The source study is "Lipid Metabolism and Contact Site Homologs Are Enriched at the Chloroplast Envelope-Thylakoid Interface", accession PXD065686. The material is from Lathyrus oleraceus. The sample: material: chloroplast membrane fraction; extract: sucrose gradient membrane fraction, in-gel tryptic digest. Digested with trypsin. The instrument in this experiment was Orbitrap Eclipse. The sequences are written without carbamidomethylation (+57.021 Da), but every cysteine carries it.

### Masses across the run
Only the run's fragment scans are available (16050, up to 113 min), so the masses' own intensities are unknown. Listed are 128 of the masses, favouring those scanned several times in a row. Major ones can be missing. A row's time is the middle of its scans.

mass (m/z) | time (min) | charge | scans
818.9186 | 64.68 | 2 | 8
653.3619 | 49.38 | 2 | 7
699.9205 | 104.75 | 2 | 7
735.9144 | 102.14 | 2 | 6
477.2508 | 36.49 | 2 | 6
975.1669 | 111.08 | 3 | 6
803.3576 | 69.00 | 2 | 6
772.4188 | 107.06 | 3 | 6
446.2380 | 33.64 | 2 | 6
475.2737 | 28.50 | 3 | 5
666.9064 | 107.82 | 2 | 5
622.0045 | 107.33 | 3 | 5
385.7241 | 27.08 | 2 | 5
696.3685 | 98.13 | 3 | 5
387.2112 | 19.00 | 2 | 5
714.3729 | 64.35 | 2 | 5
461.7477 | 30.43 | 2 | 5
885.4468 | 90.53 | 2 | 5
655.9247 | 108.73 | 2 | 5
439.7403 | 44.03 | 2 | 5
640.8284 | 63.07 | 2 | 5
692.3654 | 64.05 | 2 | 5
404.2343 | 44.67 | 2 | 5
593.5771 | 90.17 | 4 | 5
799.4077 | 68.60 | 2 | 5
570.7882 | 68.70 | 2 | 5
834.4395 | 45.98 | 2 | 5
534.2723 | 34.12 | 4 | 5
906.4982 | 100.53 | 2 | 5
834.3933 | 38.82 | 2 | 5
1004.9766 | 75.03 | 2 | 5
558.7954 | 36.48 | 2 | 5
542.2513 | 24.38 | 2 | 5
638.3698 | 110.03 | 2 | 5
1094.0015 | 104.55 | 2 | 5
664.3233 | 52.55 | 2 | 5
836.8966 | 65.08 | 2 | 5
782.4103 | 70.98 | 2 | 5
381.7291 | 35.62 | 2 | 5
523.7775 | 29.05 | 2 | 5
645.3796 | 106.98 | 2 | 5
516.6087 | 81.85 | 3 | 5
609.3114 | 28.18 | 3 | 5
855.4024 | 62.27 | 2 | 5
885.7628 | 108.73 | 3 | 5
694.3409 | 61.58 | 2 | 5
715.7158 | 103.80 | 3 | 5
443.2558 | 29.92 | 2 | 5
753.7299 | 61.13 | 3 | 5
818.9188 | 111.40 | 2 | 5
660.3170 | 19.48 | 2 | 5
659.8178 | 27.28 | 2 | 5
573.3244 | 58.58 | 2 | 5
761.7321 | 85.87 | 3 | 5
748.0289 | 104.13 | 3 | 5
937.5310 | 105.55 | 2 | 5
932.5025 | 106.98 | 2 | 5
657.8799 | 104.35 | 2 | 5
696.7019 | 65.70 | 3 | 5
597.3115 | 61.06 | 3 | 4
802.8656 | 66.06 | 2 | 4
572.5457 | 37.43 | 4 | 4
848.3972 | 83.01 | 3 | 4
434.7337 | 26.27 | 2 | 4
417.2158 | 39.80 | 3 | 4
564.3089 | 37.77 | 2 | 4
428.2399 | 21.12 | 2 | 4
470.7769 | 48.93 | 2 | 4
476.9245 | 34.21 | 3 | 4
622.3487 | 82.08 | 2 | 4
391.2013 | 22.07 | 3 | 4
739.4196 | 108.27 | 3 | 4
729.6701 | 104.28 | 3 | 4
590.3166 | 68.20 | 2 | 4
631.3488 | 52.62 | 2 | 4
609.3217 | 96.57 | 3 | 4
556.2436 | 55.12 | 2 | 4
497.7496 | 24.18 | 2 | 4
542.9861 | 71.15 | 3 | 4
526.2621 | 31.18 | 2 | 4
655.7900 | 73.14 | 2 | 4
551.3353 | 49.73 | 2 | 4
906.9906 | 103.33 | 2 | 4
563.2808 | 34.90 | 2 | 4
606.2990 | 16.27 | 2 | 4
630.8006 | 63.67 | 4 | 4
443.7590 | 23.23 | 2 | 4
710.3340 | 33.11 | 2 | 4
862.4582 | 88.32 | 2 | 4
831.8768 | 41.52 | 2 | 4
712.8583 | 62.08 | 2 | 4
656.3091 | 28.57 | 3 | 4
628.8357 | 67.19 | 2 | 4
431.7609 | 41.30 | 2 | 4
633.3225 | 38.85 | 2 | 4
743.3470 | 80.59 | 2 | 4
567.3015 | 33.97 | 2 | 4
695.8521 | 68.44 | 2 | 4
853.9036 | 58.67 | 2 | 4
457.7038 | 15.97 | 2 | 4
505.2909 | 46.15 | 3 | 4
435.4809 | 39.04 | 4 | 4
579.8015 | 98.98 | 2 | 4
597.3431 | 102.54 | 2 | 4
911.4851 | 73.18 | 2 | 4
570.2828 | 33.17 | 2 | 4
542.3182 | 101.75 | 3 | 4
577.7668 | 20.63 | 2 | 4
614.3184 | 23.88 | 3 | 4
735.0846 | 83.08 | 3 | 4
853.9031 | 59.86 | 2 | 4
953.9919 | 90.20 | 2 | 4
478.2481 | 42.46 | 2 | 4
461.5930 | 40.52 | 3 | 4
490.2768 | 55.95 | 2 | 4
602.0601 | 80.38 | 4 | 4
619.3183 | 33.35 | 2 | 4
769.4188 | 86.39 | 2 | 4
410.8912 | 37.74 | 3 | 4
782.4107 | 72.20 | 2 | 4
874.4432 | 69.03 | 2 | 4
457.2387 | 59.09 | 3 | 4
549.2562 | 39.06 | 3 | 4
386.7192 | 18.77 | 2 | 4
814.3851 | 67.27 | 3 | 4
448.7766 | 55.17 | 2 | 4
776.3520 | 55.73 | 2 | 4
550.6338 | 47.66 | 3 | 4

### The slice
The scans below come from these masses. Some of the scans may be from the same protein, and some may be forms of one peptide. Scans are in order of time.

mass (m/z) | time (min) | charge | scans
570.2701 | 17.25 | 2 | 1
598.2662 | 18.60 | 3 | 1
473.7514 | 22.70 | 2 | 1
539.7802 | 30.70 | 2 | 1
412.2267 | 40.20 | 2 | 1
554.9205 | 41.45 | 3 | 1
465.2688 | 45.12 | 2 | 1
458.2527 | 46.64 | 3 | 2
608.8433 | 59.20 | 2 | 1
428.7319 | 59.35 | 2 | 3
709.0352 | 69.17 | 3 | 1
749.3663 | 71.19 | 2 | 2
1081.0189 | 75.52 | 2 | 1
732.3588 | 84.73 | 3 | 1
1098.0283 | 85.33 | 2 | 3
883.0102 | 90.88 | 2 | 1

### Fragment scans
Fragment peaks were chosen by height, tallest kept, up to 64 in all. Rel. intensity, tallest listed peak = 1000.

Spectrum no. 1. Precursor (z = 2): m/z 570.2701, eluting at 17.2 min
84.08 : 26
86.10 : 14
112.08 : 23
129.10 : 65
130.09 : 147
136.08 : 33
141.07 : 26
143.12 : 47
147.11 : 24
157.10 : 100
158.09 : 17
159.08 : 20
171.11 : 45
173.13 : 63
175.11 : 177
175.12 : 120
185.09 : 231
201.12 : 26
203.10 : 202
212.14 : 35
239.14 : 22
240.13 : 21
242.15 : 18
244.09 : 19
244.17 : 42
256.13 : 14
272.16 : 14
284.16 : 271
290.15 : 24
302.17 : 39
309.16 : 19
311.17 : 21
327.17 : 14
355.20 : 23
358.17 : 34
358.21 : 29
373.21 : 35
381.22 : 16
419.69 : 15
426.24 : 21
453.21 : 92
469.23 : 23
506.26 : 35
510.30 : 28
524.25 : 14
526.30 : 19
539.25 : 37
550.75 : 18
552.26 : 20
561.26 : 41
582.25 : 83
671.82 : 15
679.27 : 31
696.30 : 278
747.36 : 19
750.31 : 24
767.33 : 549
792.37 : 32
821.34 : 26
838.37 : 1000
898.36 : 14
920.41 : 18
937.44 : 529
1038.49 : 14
Peptide call: TTVAANEYDR
How sure: high, 99%
Source protein: AAA+ ATPase domain-containing protein (KIW84_052310, A0A9D5ABS5)
Peak assignments:
- imm(Y), 136.08
- internal VA-CO, 143.12
- y1-NH3, 158.09
- internal VA, 171.11
- internal TV-CO, 173.13
- a2, 175.11
- y1, 175.12
- b2-H2O, 185.09
- internal TV, 201.12
- b2, 203.10
- internal VAA, 242.15
- internal NE, 244.09
- internal TVA, 272.16
- b3-H2O, 284.16
- y2, 290.15
- b3, 302.17
- b4-H2O, 355.20
- b4, 373.21
- y7^2+, 419.69
- b5-H2O, 426.24
- y3, 453.21
- y8^2+, 469.23
- parent-H2O^2+, 561.26
- y4, 582.25
- y5-NH3, 679.27
- y5, 696.30
- y6-NH3, 750.31
- y6, 767.33
- y7-NH3, 821.34
- y7, 838.37
- y8-NH3, 920.41
- y8, 937.44
- y9, 1038.49

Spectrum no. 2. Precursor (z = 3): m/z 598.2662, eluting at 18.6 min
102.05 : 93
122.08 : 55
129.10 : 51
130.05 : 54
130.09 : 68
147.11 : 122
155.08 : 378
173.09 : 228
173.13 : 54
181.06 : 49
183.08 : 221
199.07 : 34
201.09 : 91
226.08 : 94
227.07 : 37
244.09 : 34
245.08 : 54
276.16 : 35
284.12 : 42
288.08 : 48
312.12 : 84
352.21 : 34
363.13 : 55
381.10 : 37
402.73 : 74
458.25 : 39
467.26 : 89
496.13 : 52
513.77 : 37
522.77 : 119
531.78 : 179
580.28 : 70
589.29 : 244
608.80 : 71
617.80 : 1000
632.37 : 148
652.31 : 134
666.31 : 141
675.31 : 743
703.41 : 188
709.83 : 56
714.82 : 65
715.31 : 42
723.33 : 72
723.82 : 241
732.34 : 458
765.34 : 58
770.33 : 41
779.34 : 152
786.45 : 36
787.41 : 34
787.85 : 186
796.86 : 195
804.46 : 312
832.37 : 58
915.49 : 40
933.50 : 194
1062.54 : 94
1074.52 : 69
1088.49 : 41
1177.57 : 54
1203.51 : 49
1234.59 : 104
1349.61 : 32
Peptide call: EAENN[Deamidated]GDEETASRLEK
How sure: high, 99%
Source protein: Uncharacterized protein (KIW84_030279, A0A9D5AZ73)
Peak assignments:
- a1, 102.05
- y1-H2O, 129.10
- y1-NH3, 130.09
- y1, 147.11
- a2, 173.09
- b2-H2O, 183.08
- b2, 201.09
- internal EN-H2O, 226.08
- internal DE-H2O, 227.07
- internal EN, 244.09
- internal DE, 245.08
- y2, 276.16
- internal N[Deamidated]GD, 288.08
- b3-H2O, 312.12
- y6^2+, 352.21
- y7^2+, 402.73
- y8-H2O^2+, 458.25
- y8^2+, 467.26
- y9-H2O^2+, 522.77
- y9^2+, 531.78
- y10-H2O^2+, 580.28
- y10^2+, 589.29
- y11-H2O^2+, 608.80
- y11^2+, 617.80
- y5, 632.37
- y12-H2O^2+, 666.31
- y12^2+, 675.31
- y6, 703.41
- y13-H2O^2+, 723.33
- y13-NH3^2+, 723.82
- y13^2+, 732.34
- y7-H2O, 786.45
- y14-H2O^2+, 787.85
- y14^2+, 796.86
- y7, 804.46
- y15^2+, 832.37
- y8-H2O, 915.49
- y8, 933.50
- y9, 1062.54
- y10, 1177.57
- y11, 1234.59
- y12, 1349.61

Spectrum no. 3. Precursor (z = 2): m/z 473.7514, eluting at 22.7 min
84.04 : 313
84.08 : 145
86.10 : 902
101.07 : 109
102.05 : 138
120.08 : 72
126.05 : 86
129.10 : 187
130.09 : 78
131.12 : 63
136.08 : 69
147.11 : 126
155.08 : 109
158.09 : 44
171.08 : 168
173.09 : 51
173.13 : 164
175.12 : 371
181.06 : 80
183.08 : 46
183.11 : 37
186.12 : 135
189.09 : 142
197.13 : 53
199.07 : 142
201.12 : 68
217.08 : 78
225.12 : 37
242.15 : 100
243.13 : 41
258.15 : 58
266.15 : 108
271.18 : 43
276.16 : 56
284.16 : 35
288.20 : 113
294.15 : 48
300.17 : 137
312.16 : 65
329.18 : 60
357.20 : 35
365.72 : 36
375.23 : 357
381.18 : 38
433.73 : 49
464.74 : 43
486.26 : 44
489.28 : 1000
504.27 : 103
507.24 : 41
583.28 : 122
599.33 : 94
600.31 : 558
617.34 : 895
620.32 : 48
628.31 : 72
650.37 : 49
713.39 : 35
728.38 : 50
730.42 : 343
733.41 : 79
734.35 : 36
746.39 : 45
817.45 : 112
Peptide call: ESLQNSLR
How sure: high, 99%
Source protein: Pentatricopeptide repeat-containing protein (KIW84_070720, A0A9D4VGT8)
Peak assignments:
- imm(E-H2O), 84.04
- imm(L/I), 86.10
- imm(Q), 101.07
- a1, 102.05
- y1-NH3, 158.09
- internal SL-CO, 173.13
- y1, 175.12
- internal SL-H2O, 183.11
- a2, 189.09
- b2-H2O, 199.07
- internal SL, 201.12
- b2, 217.08
- internal LQ, 242.15
- y2-NH3, 271.18
- y2, 288.20
- y5-H2O^2+, 300.17
- b3-H2O, 312.16
- internal SLQ, 329.18
- y6-NH3^2+, 357.20
- y6^2+, 365.72
- y3, 375.23
- y4, 489.28
- y5-H2O, 599.33
- y5-NH3, 600.31
- y5, 617.34
- y6-NH3, 713.39
- y6, 730.42
- y7, 817.45

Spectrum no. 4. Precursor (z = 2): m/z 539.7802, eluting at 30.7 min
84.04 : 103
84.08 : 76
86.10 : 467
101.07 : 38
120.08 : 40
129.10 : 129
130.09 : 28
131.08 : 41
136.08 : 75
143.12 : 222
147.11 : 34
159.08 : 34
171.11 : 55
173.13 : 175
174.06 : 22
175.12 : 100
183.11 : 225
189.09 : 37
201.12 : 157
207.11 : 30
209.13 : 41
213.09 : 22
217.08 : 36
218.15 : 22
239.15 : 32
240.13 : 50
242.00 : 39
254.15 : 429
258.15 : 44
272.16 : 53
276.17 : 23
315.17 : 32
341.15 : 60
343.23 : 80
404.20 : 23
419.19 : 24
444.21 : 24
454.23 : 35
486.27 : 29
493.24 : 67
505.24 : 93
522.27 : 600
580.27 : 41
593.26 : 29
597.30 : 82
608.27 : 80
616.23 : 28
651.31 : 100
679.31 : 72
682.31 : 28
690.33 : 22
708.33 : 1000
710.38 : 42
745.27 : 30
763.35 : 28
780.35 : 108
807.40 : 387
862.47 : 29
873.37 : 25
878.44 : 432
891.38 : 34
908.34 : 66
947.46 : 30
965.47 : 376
Peptide call: ISAVGEPSYR
How sure: high, 99%
Source protein: Pentatricopeptide repeat-containing protein (KIW84_070720, A0A9D4VGT8)
Peak assignments:
- imm(E-H2O), 84.04
- imm(L/I), 86.10
- internal SA-CO, 131.08
- imm(Y), 136.08
- internal AV-CO, 143.12
- internal SA, 159.08
- internal AV, 171.11
- a2, 173.13
- y1, 175.12
- b2-H2O, 183.11
- b2, 201.12
- internal SAV-H2O, 240.13
- b3-H2O, 254.15
- internal SAV, 258.15
- b3, 272.16
- internal SAVG, 315.17
- y7^2+, 404.20
- y4-NH3, 505.24
- y4, 522.27
- y5, 651.31
- y6-H2O, 690.33
- y6, 708.33
- y7, 807.40
- y8, 878.44
- y9-H2O, 947.46
- y9, 965.47

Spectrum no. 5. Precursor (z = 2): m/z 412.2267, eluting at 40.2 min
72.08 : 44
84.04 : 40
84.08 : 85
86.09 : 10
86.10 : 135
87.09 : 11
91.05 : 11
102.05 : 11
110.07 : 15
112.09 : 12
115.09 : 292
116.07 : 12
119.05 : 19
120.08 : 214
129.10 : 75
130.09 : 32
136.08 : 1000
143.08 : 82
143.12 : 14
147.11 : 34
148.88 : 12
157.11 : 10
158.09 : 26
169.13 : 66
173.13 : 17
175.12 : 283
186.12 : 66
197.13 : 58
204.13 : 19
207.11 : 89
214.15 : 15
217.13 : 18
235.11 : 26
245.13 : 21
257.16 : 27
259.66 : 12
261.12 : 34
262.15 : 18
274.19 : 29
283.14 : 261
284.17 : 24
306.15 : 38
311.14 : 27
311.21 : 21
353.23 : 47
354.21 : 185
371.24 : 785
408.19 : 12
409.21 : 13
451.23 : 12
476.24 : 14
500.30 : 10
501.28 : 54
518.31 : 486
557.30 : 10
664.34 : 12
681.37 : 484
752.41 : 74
Peptide call: AAYFPVR
How sure: high, 99%
Source protein: AAA+ ATPase domain-containing protein (KIW84_052310, A0A9D5ABS5)
Peak assignments:
- imm(V), 72.08
- imm(R-NH3), 112.09
- a2, 115.09
- imm(F), 120.08
- imm(Y), 136.08
- b2, 143.08
- y1-H2O, 157.11
- y1-NH3, 158.09
- internal PV-CO, 169.13
- y1, 175.12
- internal PV, 197.13
- internal AY-CO, 207.11
- internal FP-CO, 217.13
- internal AY, 235.11
- internal FP, 245.13
- y2-NH3, 257.16
- y4^2+, 259.66
- y2, 274.19
- internal YF-CO, 283.14
- b3, 306.15
- internal YF, 311.14
- y3-H2O, 353.23
- y3-NH3, 354.21
- y3, 371.24
- internal YFP, 408.19
- y4-H2O, 500.30
- y4-NH3, 501.28
- y4, 518.31
- y5-NH3, 664.34
- y5, 681.37
- y6, 752.41

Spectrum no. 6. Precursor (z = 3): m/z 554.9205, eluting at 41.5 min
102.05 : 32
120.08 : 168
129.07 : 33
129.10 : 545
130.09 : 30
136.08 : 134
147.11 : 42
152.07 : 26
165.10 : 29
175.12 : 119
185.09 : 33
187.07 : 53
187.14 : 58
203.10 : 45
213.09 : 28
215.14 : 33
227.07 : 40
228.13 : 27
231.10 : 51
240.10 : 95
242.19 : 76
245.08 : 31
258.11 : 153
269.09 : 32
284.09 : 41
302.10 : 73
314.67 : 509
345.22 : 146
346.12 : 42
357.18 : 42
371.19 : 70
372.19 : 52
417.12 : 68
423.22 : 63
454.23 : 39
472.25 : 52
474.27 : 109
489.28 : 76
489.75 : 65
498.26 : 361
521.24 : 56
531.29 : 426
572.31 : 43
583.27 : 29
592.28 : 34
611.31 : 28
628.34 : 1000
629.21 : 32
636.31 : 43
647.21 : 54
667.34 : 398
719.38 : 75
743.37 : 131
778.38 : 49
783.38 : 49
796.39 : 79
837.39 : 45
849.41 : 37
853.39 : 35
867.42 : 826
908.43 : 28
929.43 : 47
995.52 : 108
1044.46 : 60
Peptide call: SSTITEDGEDPGEGLR
How sure: high, 99%
Source protein: Uncharacterized protein (KIW84_030279, A0A9D5AZ73)
Peak assignments:
- imm(E), 102.05
- y1, 175.12
- b3-H2O, 258.11
- internal EDG-H2O, 284.09
- internal EDG, 302.10
- y6^2+, 314.67
- y3, 345.22
- internal TED, 346.12
- internal GEGL, 357.18
- b4-H2O, 371.19
- y7^2+, 372.19
- internal DGED, 417.12
- internal PGEGL, 454.23
- y4, 474.27
- y5, 531.29
- y6-NH3, 611.31
- y6, 628.34
- y7, 743.37
- y9, 929.43
- y10, 1044.46

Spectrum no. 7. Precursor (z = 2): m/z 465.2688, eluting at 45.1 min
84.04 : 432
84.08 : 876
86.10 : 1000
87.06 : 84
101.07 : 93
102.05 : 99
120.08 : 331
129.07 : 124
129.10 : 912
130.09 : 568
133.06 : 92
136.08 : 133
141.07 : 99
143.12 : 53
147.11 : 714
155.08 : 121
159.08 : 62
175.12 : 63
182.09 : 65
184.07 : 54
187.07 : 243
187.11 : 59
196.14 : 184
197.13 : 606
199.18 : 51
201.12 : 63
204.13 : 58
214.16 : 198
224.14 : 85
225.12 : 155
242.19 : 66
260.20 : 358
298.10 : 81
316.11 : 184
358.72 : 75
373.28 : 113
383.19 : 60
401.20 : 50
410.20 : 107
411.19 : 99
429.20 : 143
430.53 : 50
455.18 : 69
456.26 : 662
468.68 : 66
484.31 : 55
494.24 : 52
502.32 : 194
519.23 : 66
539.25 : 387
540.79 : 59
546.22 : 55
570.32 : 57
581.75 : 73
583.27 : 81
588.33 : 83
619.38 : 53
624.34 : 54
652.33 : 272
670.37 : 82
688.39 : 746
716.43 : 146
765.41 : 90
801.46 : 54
Peptide call: QLGEEILK
How sure: high, 99%
Source protein: 3-isopropylmalate dehydrogenase (KIW84_058357, A0A9D5AM99)
Peak assignments:
- imm(E-H2O), 84.04
- imm(K-NH3), 84.08
- imm(L/I), 86.10
- a1, 101.07
- imm(E), 102.05
- y1-H2O, 129.10
- y1-NH3, 130.09
- y1, 147.11
- internal GE-CO, 159.08
- internal GE, 187.07
- a2, 214.16
- b2-H2O, 224.14
- b2-NH3, 225.12
- y2-H2O, 242.19
- y2, 260.20
- internal GEE-H2O, 298.10
- internal GEE, 316.11
- y3, 373.28
- b4-H2O, 410.20
- b4-NH3, 411.19
- internal LGEE, 429.20
- parent-H2O^2+, 456.26
- y4-H2O, 484.31
- y4, 502.32
- b5-H2O, 539.25
- b6-H2O, 652.33
- y6-H2O, 670.37
- y6, 688.39
- b7-H2O, 765.41

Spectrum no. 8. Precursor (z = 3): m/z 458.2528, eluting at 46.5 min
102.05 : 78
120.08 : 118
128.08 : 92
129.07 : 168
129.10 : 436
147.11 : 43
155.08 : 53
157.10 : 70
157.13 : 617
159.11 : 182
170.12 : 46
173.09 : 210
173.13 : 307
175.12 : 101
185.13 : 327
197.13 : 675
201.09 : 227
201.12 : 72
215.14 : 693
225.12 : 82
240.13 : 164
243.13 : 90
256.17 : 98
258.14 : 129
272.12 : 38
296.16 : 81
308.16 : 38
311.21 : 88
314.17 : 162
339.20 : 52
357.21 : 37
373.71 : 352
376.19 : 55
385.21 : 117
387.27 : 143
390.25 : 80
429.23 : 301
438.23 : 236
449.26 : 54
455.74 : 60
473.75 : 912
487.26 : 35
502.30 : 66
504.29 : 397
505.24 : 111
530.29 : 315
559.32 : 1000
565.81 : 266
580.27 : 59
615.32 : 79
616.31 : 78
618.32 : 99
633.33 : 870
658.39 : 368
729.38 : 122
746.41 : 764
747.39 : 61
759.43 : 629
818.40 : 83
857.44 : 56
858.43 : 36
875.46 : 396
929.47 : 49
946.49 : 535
Peptide call: EIALAEIENSRK
How sure: high, 99%
Source protein: Plastid division protein PDV2 (KIW84_075564, A0A9D4VVP6)
Peak assignments:
- a1, 102.05
- y1-H2O, 129.10
- y1, 147.11
- internal IA-CO, 157.13
- internal AE-CO, 173.09
- internal IA, 185.13
- internal AE, 201.09
- a2, 215.14
- b2-H2O, 225.12
- b2, 243.13
- internal ALA, 256.17
- b3-H2O, 296.16
- y5-H2O^2+, 308.16
- b3, 314.17
- y6^2+, 373.71
- internal ALAE, 385.21
- y3, 390.25
- y7-H2O^2+, 429.23
- y7^2+, 438.23
- y8^2+, 473.75
- y4-NH3, 487.26
- y4, 504.29
- y9^2+, 530.29
- y10^2+, 565.81
- y5-H2O, 615.32
- y5-NH3, 616.31
- y5, 633.33
- y6, 746.41
- y7-H2O, 857.44
- y7-NH3, 858.43
- y7, 875.46
- y8-NH3, 929.47
- y8, 946.49
Probably co-isolated: GVTVGDVIR, 2+, precursor 458.27. Ions: b2 157.10, y1 175.12, b3 258.14, b4 357.21, y3 387.27, y4 502.30, y5 559.32, y6 658.39, y7 759.43

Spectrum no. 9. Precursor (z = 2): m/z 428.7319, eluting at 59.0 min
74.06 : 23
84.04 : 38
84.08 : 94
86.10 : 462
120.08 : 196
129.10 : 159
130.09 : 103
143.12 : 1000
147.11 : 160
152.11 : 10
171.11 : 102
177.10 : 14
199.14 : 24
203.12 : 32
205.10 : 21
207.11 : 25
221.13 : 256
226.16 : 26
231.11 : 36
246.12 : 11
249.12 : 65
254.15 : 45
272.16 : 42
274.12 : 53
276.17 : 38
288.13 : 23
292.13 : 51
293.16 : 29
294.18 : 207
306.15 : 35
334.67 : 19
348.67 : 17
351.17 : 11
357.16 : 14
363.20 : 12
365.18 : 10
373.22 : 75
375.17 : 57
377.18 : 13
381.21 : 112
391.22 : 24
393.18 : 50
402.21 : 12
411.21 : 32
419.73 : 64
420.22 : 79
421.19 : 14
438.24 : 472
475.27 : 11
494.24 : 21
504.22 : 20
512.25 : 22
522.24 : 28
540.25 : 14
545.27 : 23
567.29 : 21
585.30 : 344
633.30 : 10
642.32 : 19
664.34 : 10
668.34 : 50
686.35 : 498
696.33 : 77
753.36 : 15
Peptide call: GLTFGSFK
How sure: high, 99%
Source protein: Uncharacterized protein (KIW84_030279, A0A9D5AZ73)
Peak assignments:
- imm(T), 74.06
- imm(K-NH3), 84.08
- imm(L/I), 86.10
- imm(F), 120.08
- y1-H2O, 129.10
- y1-NH3, 130.09
- a2, 143.12
- y1, 147.11
- b2, 171.11
- internal FG-CO, 177.10
- internal FG, 205.10
- internal TF-CO, 221.13
- internal TF-H2O, 231.11
- internal TF, 249.12
- b3-H2O, 254.15
- b3, 272.16
- internal FGS-H2O, 274.12
- y2-H2O, 276.17
- internal TFG-H2O, 288.13
- internal FGS, 292.13
- y5^2+, 293.16
- y2, 294.18
- internal TFG, 306.15
- y6-H2O^2+, 334.67
- y3, 381.21
- y7-H2O^2+, 391.22
- parent-H2O^2+, 419.73
- y4-H2O, 420.22
- y4, 438.24
- b6-H2O, 545.27
- y5-H2O, 567.29
- y5, 585.30
- y6-H2O, 668.34
- y6, 686.35

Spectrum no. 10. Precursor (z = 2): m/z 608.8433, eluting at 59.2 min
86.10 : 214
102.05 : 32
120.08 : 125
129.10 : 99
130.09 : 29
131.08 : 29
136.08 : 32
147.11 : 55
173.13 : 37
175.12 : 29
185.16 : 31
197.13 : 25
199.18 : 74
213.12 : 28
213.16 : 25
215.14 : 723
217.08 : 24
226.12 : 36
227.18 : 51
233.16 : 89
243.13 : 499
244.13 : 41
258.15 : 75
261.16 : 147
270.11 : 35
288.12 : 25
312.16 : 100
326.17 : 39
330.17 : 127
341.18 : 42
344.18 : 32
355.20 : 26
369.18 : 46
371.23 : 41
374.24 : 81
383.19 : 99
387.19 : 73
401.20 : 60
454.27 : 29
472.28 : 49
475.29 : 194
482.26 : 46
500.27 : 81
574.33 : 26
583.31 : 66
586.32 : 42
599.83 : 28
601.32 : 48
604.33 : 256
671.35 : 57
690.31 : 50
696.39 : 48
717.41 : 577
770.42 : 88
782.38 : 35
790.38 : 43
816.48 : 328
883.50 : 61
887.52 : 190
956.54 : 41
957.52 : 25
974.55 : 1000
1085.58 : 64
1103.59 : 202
Peptide call: IESAVLETLNK
How sure: high, 99%
Source protein: 3-isopropylmalate dehydrogenase (KIW84_058357, A0A9D5AM99)
Peak assignments:
- imm(L/I), 86.10
- imm(E), 102.05
- y1-H2O, 129.10
- y1-NH3, 130.09
- y1, 147.11
- internal VL-CO, 185.16
- internal VL, 213.16
- a2, 215.14
- internal ES, 217.08
- b2, 243.13
- y2-NH3, 244.13
- internal SAV, 258.15
- y2, 261.16
- internal ESA-H2O, 270.11
- internal ESA, 288.12
- b3-H2O, 312.16
- internal LET-H2O, 326.17
- b3, 330.17
- internal LET, 344.18
- internal SAVL, 371.23
- y3, 374.24
- b4-H2O, 383.19
- internal ESAV, 387.19
- b4, 401.20
- a5, 472.28
- y4, 475.29
- b5-H2O, 482.26
- b5, 500.27
- y5-H2O, 586.32
- y5, 604.33
- y6, 717.41
- y7, 816.48
- y8, 887.52
- y9, 974.55
- y10-H2O, 1085.58
- y10, 1103.59

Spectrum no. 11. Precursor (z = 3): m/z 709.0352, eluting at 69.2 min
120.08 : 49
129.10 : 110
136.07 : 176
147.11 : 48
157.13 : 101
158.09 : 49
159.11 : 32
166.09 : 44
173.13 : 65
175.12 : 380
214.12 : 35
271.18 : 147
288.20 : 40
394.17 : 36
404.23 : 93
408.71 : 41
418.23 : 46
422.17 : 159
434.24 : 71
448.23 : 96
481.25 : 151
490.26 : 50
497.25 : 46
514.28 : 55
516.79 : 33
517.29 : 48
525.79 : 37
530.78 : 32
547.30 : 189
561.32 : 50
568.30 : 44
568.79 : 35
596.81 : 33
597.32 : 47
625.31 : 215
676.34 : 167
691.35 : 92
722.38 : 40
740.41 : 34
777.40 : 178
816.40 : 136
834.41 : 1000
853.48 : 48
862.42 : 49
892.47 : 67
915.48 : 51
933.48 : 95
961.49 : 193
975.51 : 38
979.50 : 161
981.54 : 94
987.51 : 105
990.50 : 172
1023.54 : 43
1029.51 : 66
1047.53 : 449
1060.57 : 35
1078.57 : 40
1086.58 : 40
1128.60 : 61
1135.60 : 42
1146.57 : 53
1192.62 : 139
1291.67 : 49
Peptide call: VM[Oxidation]IHQPLGSVGGVGTEVCIR
How sure: high, 99%
Source protein: ATP-dependent Clp protease proteolytic subunit (KIW84_033205, A0A9D5AZM9)
Peak assignments:
- y1-NH3, 158.09
- y1, 175.12
- internal VGG, 214.12
- y2-NH3, 271.18
- y2, 288.20
- y7-H2O^2+, 408.71
- b7^2+, 418.23
- y3, 448.23
- b9-H2O^2+, 481.25
- b9^2+, 490.26
- b4, 497.25
- b10-H2O^2+, 530.78
- y4, 547.30
- b5-CH4SO, 561.32
- b11^2+, 568.30
- b12^2+, 596.81
- a5, 597.32
- b5, 625.31
- y5, 676.34
- y6, 777.40
- y7-H2O, 816.40
- y7, 834.41
- b8, 892.47
- y8-H2O, 915.48
- y8, 933.48
- b9-H2O, 961.49
- b9, 979.50
- y9, 990.50
- y10-H2O, 1029.51
- y10, 1047.53
- b10-H2O, 1060.57
- b10, 1078.57
- y11-H2O, 1128.60
- b11, 1135.60
- b12, 1192.62
- b13, 1291.67

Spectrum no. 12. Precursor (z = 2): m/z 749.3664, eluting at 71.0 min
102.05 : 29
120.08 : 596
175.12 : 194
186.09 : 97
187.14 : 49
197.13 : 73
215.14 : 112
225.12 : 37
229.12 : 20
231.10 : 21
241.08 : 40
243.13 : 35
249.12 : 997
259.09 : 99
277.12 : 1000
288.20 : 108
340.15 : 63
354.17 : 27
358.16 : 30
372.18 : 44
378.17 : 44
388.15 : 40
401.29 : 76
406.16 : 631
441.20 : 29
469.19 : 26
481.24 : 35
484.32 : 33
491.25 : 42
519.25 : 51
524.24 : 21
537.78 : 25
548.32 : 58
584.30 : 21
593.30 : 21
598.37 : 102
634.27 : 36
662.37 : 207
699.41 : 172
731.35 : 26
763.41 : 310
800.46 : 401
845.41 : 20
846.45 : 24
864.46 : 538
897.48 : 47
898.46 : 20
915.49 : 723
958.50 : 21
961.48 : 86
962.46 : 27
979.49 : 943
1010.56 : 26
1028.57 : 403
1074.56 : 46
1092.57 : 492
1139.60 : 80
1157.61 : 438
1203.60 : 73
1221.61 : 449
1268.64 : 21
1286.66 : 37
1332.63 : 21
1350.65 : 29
Peptide call: FEELDTTNM[Oxidation]LLR
How sure: high, 99%
Source protein: ATP-dependent Clp protease proteolytic subunit (KIW84_033205, A0A9D5AZM9)
Peak assignments:
- imm(E), 102.05
- imm(F), 120.08
- y1, 175.12
- internal EL-CO, 215.14
- internal EL-H2O, 225.12
- internal LD, 229.12
- internal EE-CO, 231.10
- internal EE-H2O, 241.08
- internal EL, 243.13
- a2, 249.12
- internal EE, 259.09
- b2, 277.12
- y2, 288.20
- internal ELD-H2O, 340.15
- internal EEL-H2O, 354.17
- internal ELD, 358.16
- internal EEL, 372.18
- a3, 378.17
- b3-H2O, 388.15
- y3, 401.29
- b3, 406.16
- y8-H2O^2+, 481.24
- y4-CH4SO, 484.32
- a4, 491.25
- b4, 519.25
- y9-H2O^2+, 537.78
- y4, 548.32
- y5-CH4SO, 598.37
- b5, 634.27
- y5, 662.37
- y6-CH4SO, 699.41
- y6, 763.41
- y7-CH4SO, 800.46
- y7-H2O, 846.45
- y7, 864.46
- y8-CH4SO, 915.49
- y8-H2O, 961.48
- y8-NH3, 962.46
- y8, 979.49
- y9-CH4SO, 1028.57
- y9-H2O, 1074.56
- y9, 1092.57
- y10-CH4SO, 1157.61
- y10-H2O, 1203.60
- y10, 1221.61
- y11-CH4SO, 1286.66
- y11, 1350.65

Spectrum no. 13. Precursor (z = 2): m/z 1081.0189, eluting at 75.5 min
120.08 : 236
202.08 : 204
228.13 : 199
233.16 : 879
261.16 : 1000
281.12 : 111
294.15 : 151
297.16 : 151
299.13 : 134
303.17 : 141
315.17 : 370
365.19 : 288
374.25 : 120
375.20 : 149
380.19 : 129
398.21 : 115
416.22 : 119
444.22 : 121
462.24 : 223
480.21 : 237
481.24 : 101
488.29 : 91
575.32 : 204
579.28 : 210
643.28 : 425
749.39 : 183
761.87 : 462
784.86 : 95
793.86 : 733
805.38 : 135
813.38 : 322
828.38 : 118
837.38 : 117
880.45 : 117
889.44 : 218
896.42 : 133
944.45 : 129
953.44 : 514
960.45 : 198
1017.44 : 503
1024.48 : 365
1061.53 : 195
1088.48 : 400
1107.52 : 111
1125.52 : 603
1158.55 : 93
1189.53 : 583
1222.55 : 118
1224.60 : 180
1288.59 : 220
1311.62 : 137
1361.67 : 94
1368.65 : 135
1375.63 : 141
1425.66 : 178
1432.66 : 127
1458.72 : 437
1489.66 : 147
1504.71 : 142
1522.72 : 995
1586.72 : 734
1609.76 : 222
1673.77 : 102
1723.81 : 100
Peptide call: LFINSPGGSVTAGM[Oxidation]GIYDAM[Oxidation]K
How sure: high, 99%
Source protein: ATP-dependent Clp protease proteolytic subunit (KIW84_033205, A0A9D5AZM9)
Peak assignments:
- imm(F), 120.08
- internal NS, 202.08
- internal IN, 228.13
- a2, 233.16
- b2, 261.16
- internal NSP-H2O, 281.12
- y2, 294.15
- internal INS-H2O, 297.16
- internal NSP, 299.13
- internal INS, 315.17
- y3, 365.19
- b3, 374.25
- internal FIN, 375.20
- internal PGGSV, 398.21
- y4-CH4SO, 416.22
- internal FINS, 462.24
- y4, 480.21
- b4, 488.29
- b5, 575.32
- y5-CH4SO, 579.28
- y5, 643.28
- y7-CH4SO, 749.39
- y16-CH4SO^2+, 761.87
- y16-H2O^2+, 784.86
- y16^2+, 793.86
- y17-CH4SO^2+, 805.38
- y7, 813.38
- y17-H2O^2+, 828.38
- y17^2+, 837.38
- y8-CH4SO, 896.42
- y9-CH4SO, 953.44
- y9, 1017.44
- y20^2+, 1024.48
- y10, 1088.48
- y11-CH4SO, 1125.52
- y11, 1189.53
- y12-CH4SO, 1224.60
- y12, 1288.59
- y13-CH4SO, 1311.62
- y14-CH4SO, 1368.65
- y13, 1375.63
- y15-CH4SO, 1425.66
- y14, 1432.66
- y15, 1489.66
- y16-CH4SO, 1522.72
- y16, 1586.72
- y17-CH4SO, 1609.76
- y17, 1673.77
- y18-CH4SO, 1723.81

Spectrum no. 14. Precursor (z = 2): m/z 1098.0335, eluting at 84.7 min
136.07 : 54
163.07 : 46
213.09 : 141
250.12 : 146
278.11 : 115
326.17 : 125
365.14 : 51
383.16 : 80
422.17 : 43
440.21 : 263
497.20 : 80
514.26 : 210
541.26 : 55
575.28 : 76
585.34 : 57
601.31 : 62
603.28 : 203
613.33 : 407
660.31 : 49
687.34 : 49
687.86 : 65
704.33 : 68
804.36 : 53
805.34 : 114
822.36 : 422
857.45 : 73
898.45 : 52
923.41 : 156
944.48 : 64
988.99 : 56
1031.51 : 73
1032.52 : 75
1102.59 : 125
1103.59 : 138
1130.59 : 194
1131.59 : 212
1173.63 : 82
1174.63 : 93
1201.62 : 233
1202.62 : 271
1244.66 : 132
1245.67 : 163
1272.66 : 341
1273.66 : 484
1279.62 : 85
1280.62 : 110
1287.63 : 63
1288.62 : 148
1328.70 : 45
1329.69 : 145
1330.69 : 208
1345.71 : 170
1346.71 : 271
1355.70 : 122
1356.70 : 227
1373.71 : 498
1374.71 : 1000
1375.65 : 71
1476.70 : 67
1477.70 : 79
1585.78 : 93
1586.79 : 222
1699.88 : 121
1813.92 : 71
Peptide call: ERVEVPFSSVAATPDINYGSG
How sure: high, 99%
Source protein: Plastid division protein PDV2 (KIW84_075564, A0A9D4VVP6)
Peak assignments:
- imm(Y), 136.07
- y2, 163.07
- internal EVP, 326.17
- y4-H2O, 365.14
- y4, 383.16
- internal NYGS, 422.17
- internal PDIN, 440.21
- y5, 497.20
- b4, 514.26
- a5, 585.34
- b11^2+, 601.31
- internal PDINY, 603.28
- b5, 613.33
- y8-H2O, 804.36
- y8-NH3, 805.34
- y8, 822.36
- b7, 857.45
- b17-NH3^2+, 898.45
- y9, 923.41
- b8, 944.48
- b9, 1031.51
- b9 M+1, 1032.52
- a10, 1102.59
- a10 M+1, 1103.59
- b10, 1130.59
- b10 M+1, 1131.59
- a11, 1173.63
- a11 M+1, 1174.63
- b11, 1201.62
- b11 M+1, 1202.62
- a12, 1244.66
- a12 M+1, 1245.67
- b12, 1272.66
- b12 M+1, 1273.66
- a13, 1345.71
- a13 M+1, 1346.71
- b13-H2O, 1355.70
- b13, 1373.71
- b15, 1585.78

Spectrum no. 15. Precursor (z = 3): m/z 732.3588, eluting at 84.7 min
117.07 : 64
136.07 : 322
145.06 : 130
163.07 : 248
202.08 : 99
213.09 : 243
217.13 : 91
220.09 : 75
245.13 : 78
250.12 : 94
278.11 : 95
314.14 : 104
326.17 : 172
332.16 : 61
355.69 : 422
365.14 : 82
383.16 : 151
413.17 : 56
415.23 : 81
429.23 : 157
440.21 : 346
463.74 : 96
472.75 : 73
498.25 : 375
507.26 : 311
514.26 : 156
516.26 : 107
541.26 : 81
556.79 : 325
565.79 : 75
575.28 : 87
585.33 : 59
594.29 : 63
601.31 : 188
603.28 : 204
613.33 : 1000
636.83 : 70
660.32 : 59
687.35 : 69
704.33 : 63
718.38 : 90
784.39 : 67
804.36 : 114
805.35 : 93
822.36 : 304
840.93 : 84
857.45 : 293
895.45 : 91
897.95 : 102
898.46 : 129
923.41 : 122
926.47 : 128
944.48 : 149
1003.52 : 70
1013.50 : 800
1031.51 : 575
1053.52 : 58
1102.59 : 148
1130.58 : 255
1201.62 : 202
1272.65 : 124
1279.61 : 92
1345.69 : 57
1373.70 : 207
Same neutral mass as scan 14, at another charge and at about the same time. The peaks in common include that scan's b10, b11, b11^2+, b12, b13, y2, y8 and y9.
Peptide call: ERVEVPFSSVAATPDINYGSG
How sure: high, 99%
Source protein: Plastid division protein PDV2 (KIW84_075564, A0A9D4VVP6)
Peak assignments:
- imm(Y), 136.07
- y2-H2O, 145.06
- y2, 163.07
- y3-H2O, 202.08
- internal PD, 213.09
- internal PF-CO, 217.13
- y3, 220.09
- internal PF, 245.13
- internal NY-CO, 250.12
- internal NY, 278.11
- internal EVP, 326.17
- internal PFS, 332.16
- b6^2+, 355.69
- y4-H2O, 365.14
- b7^2+, 429.23
- internal PDIN, 440.21
- b8-H2O^2+, 463.74
- b8^2+, 472.75
- b9-H2O^2+, 507.26
- b4, 514.26
- b9^2+, 516.26
- b10-H2O^2+, 556.79
- b10^2+, 565.79
- a5, 585.33
- b11^2+, 601.31
- internal PDINY, 603.28
- b5, 613.33
- b12^2+, 636.83
- b13^2+, 687.35
- b15-H2O^2+, 784.39
- y8-H2O, 804.36
- y8, 822.36
- b16-H2O^2+, 840.93
- b7, 857.45
- b17-H2O^2+, 897.95
- b17-H2O^2+ M+1, 898.46
- y9, 923.41
- b8-H2O, 926.47
- b8, 944.48
- a9, 1003.52
- b9-H2O, 1013.50
- b9, 1031.51
- a10, 1102.59
- b10, 1130.58
- b11, 1201.62
- b12, 1272.65
- b13, 1373.70

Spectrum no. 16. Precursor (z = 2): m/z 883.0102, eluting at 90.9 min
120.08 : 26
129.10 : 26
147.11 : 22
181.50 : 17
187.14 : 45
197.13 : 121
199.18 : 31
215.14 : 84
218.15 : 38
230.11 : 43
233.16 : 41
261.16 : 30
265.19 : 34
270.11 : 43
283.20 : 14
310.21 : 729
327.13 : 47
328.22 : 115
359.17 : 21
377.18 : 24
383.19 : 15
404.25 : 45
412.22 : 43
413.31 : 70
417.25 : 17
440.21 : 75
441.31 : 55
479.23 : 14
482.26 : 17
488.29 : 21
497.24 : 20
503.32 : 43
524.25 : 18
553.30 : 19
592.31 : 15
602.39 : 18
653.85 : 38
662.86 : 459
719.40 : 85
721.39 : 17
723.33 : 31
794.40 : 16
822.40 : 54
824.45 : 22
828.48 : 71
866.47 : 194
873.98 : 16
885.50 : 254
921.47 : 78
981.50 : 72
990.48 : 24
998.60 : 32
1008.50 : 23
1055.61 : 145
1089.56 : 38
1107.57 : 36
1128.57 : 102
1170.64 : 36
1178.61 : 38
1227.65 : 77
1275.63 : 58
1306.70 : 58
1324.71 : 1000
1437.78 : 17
Peptide call: ITLLPGDGIGPEVVSVAK
How sure: high, 99%
Source protein: 3-isopropylmalate dehydrogenase (KIW84_058357, A0A9D5AM99)
Peak assignments:
- y1-H2O, 129.10
- y1, 147.11
- a2, 187.14
- b2-H2O, 197.13
- b2, 215.14
- y2, 218.15
- internal PGD, 270.11
- b3-H2O, 310.21
- internal PGDG, 327.13
- b3, 328.22
- internal LPGD, 383.19
- y4, 404.25
- a4, 413.31
- internal PGDGI, 440.21
- b4, 441.31
- internal PGDGIG, 497.24
- y5, 503.32
- y6, 602.39
- y14-H2O^2+, 653.85
- y14^2+, 662.86
- y15^2+, 719.40
- y8, 828.48
- y9, 885.50
- y10, 998.60
- y11, 1055.61
- y12, 1170.64
- y13, 1227.65
- y14-H2O, 1306.70
- y14, 1324.71
- y15, 1437.78

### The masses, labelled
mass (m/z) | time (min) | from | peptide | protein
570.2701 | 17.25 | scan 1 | TTVAANEYDR | AAA+ ATPase domain-containing protein (A0A9D5ABS5)
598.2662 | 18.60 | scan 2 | EAENN[Deamidated]GDEETASRLEK | Uncharacterized protein (A0A9D5AZ73)
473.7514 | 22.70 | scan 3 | ESLQNSLR | Pentatricopeptide repeat-containing protein (A0A9D4VGT8)
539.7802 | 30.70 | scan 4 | ISAVGEPSYR | Pentatricopeptide repeat-containing protein (A0A9D4VGT8)
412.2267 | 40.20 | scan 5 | AAYFPVR | AAA+ ATPase domain-containing protein (A0A9D5ABS5)
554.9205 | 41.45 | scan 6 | SSTITEDGEDPGEGLR | Uncharacterized protein (A0A9D5AZ73)
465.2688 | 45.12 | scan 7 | QLGEEILK | 3-isopropylmalate dehydrogenase (A0A9D5AM99)
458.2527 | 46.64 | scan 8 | EIALAEIENSRK | Plastid division protein PDV2 (A0A9D4VVP6)
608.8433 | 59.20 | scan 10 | IESAVLETLNK | 3-isopropylmalate dehydrogenase (A0A9D5AM99)
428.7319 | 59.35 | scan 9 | GLTFGSFK | Uncharacterized protein (A0A9D5AZ73)
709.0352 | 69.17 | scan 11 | VM[Oxidation]IHQPLGSVGGVGTEVCIR | ATP-dependent Clp protease proteolytic subunit (A0A9D5AZM9)
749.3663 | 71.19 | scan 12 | FEELDTTNM[Oxidation]LLR | ATP-dependent Clp protease proteolytic subunit (A0A9D5AZM9)
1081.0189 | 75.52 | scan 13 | LFINSPGGSVTAGM[Oxidation]GIYDAM[Oxidation]K | ATP-dependent Clp protease proteolytic subunit (A0A9D5AZM9)
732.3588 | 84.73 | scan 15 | ERVEVPFSSVAATPDINYGSG | Plastid division protein PDV2 (A0A9D4VVP6)
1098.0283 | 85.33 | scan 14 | ERVEVPFSSVAATPDINYGSG | Plastid division protein PDV2 (A0A9D4VVP6)
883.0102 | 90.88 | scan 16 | ITLLPGDGIGPEVVSVAK | 3-isopropylmalate dehydrogenase (A0A9D5AM99)

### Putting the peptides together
- Scans 1 and 5: 2 peptides of AAA+ ATPase domain-containing protein (KIW84_052310, A0A9D5ABS5). These scans cover residues 299-305 and 338-347 of its 391 residues.
- Scans 2, 6 and 9: 3 peptides of Uncharacterized protein (KIW84_030279, A0A9D5AZ73). These scans cover residues 153-168, 184-191 and 267-282 of its 347 residues.
- Scans 3 and 4: 2 peptides of Pentatricopeptide repeat-containing protein (KIW84_070720, A0A9D4VGT8). These scans cover residues 457-466 and 477-484 of its 563 residues.
- Scans 7, 10 and 16: 3 peptides of 3-isopropylmalate dehydrogenase (KIW84_058357, A0A9D5AM99). These scans cover residues 46-63, 360-370 and 389-396 of its 408 residues.
- Scans 8, 14 and 15: 2 peptides of Plastid division protein PDV2 (KIW84_075564, A0A9D4VVP6). These scans cover residues 78-89 and 265-285 of its 285 residues.
- Scans 11, 12 and 13: 3 peptides of ATP-dependent Clp protease proteolytic subunit (KIW84_033205, A0A9D5AZM9). These scans cover residues 74-85, 121-141 and 179-198 of its 296 residues.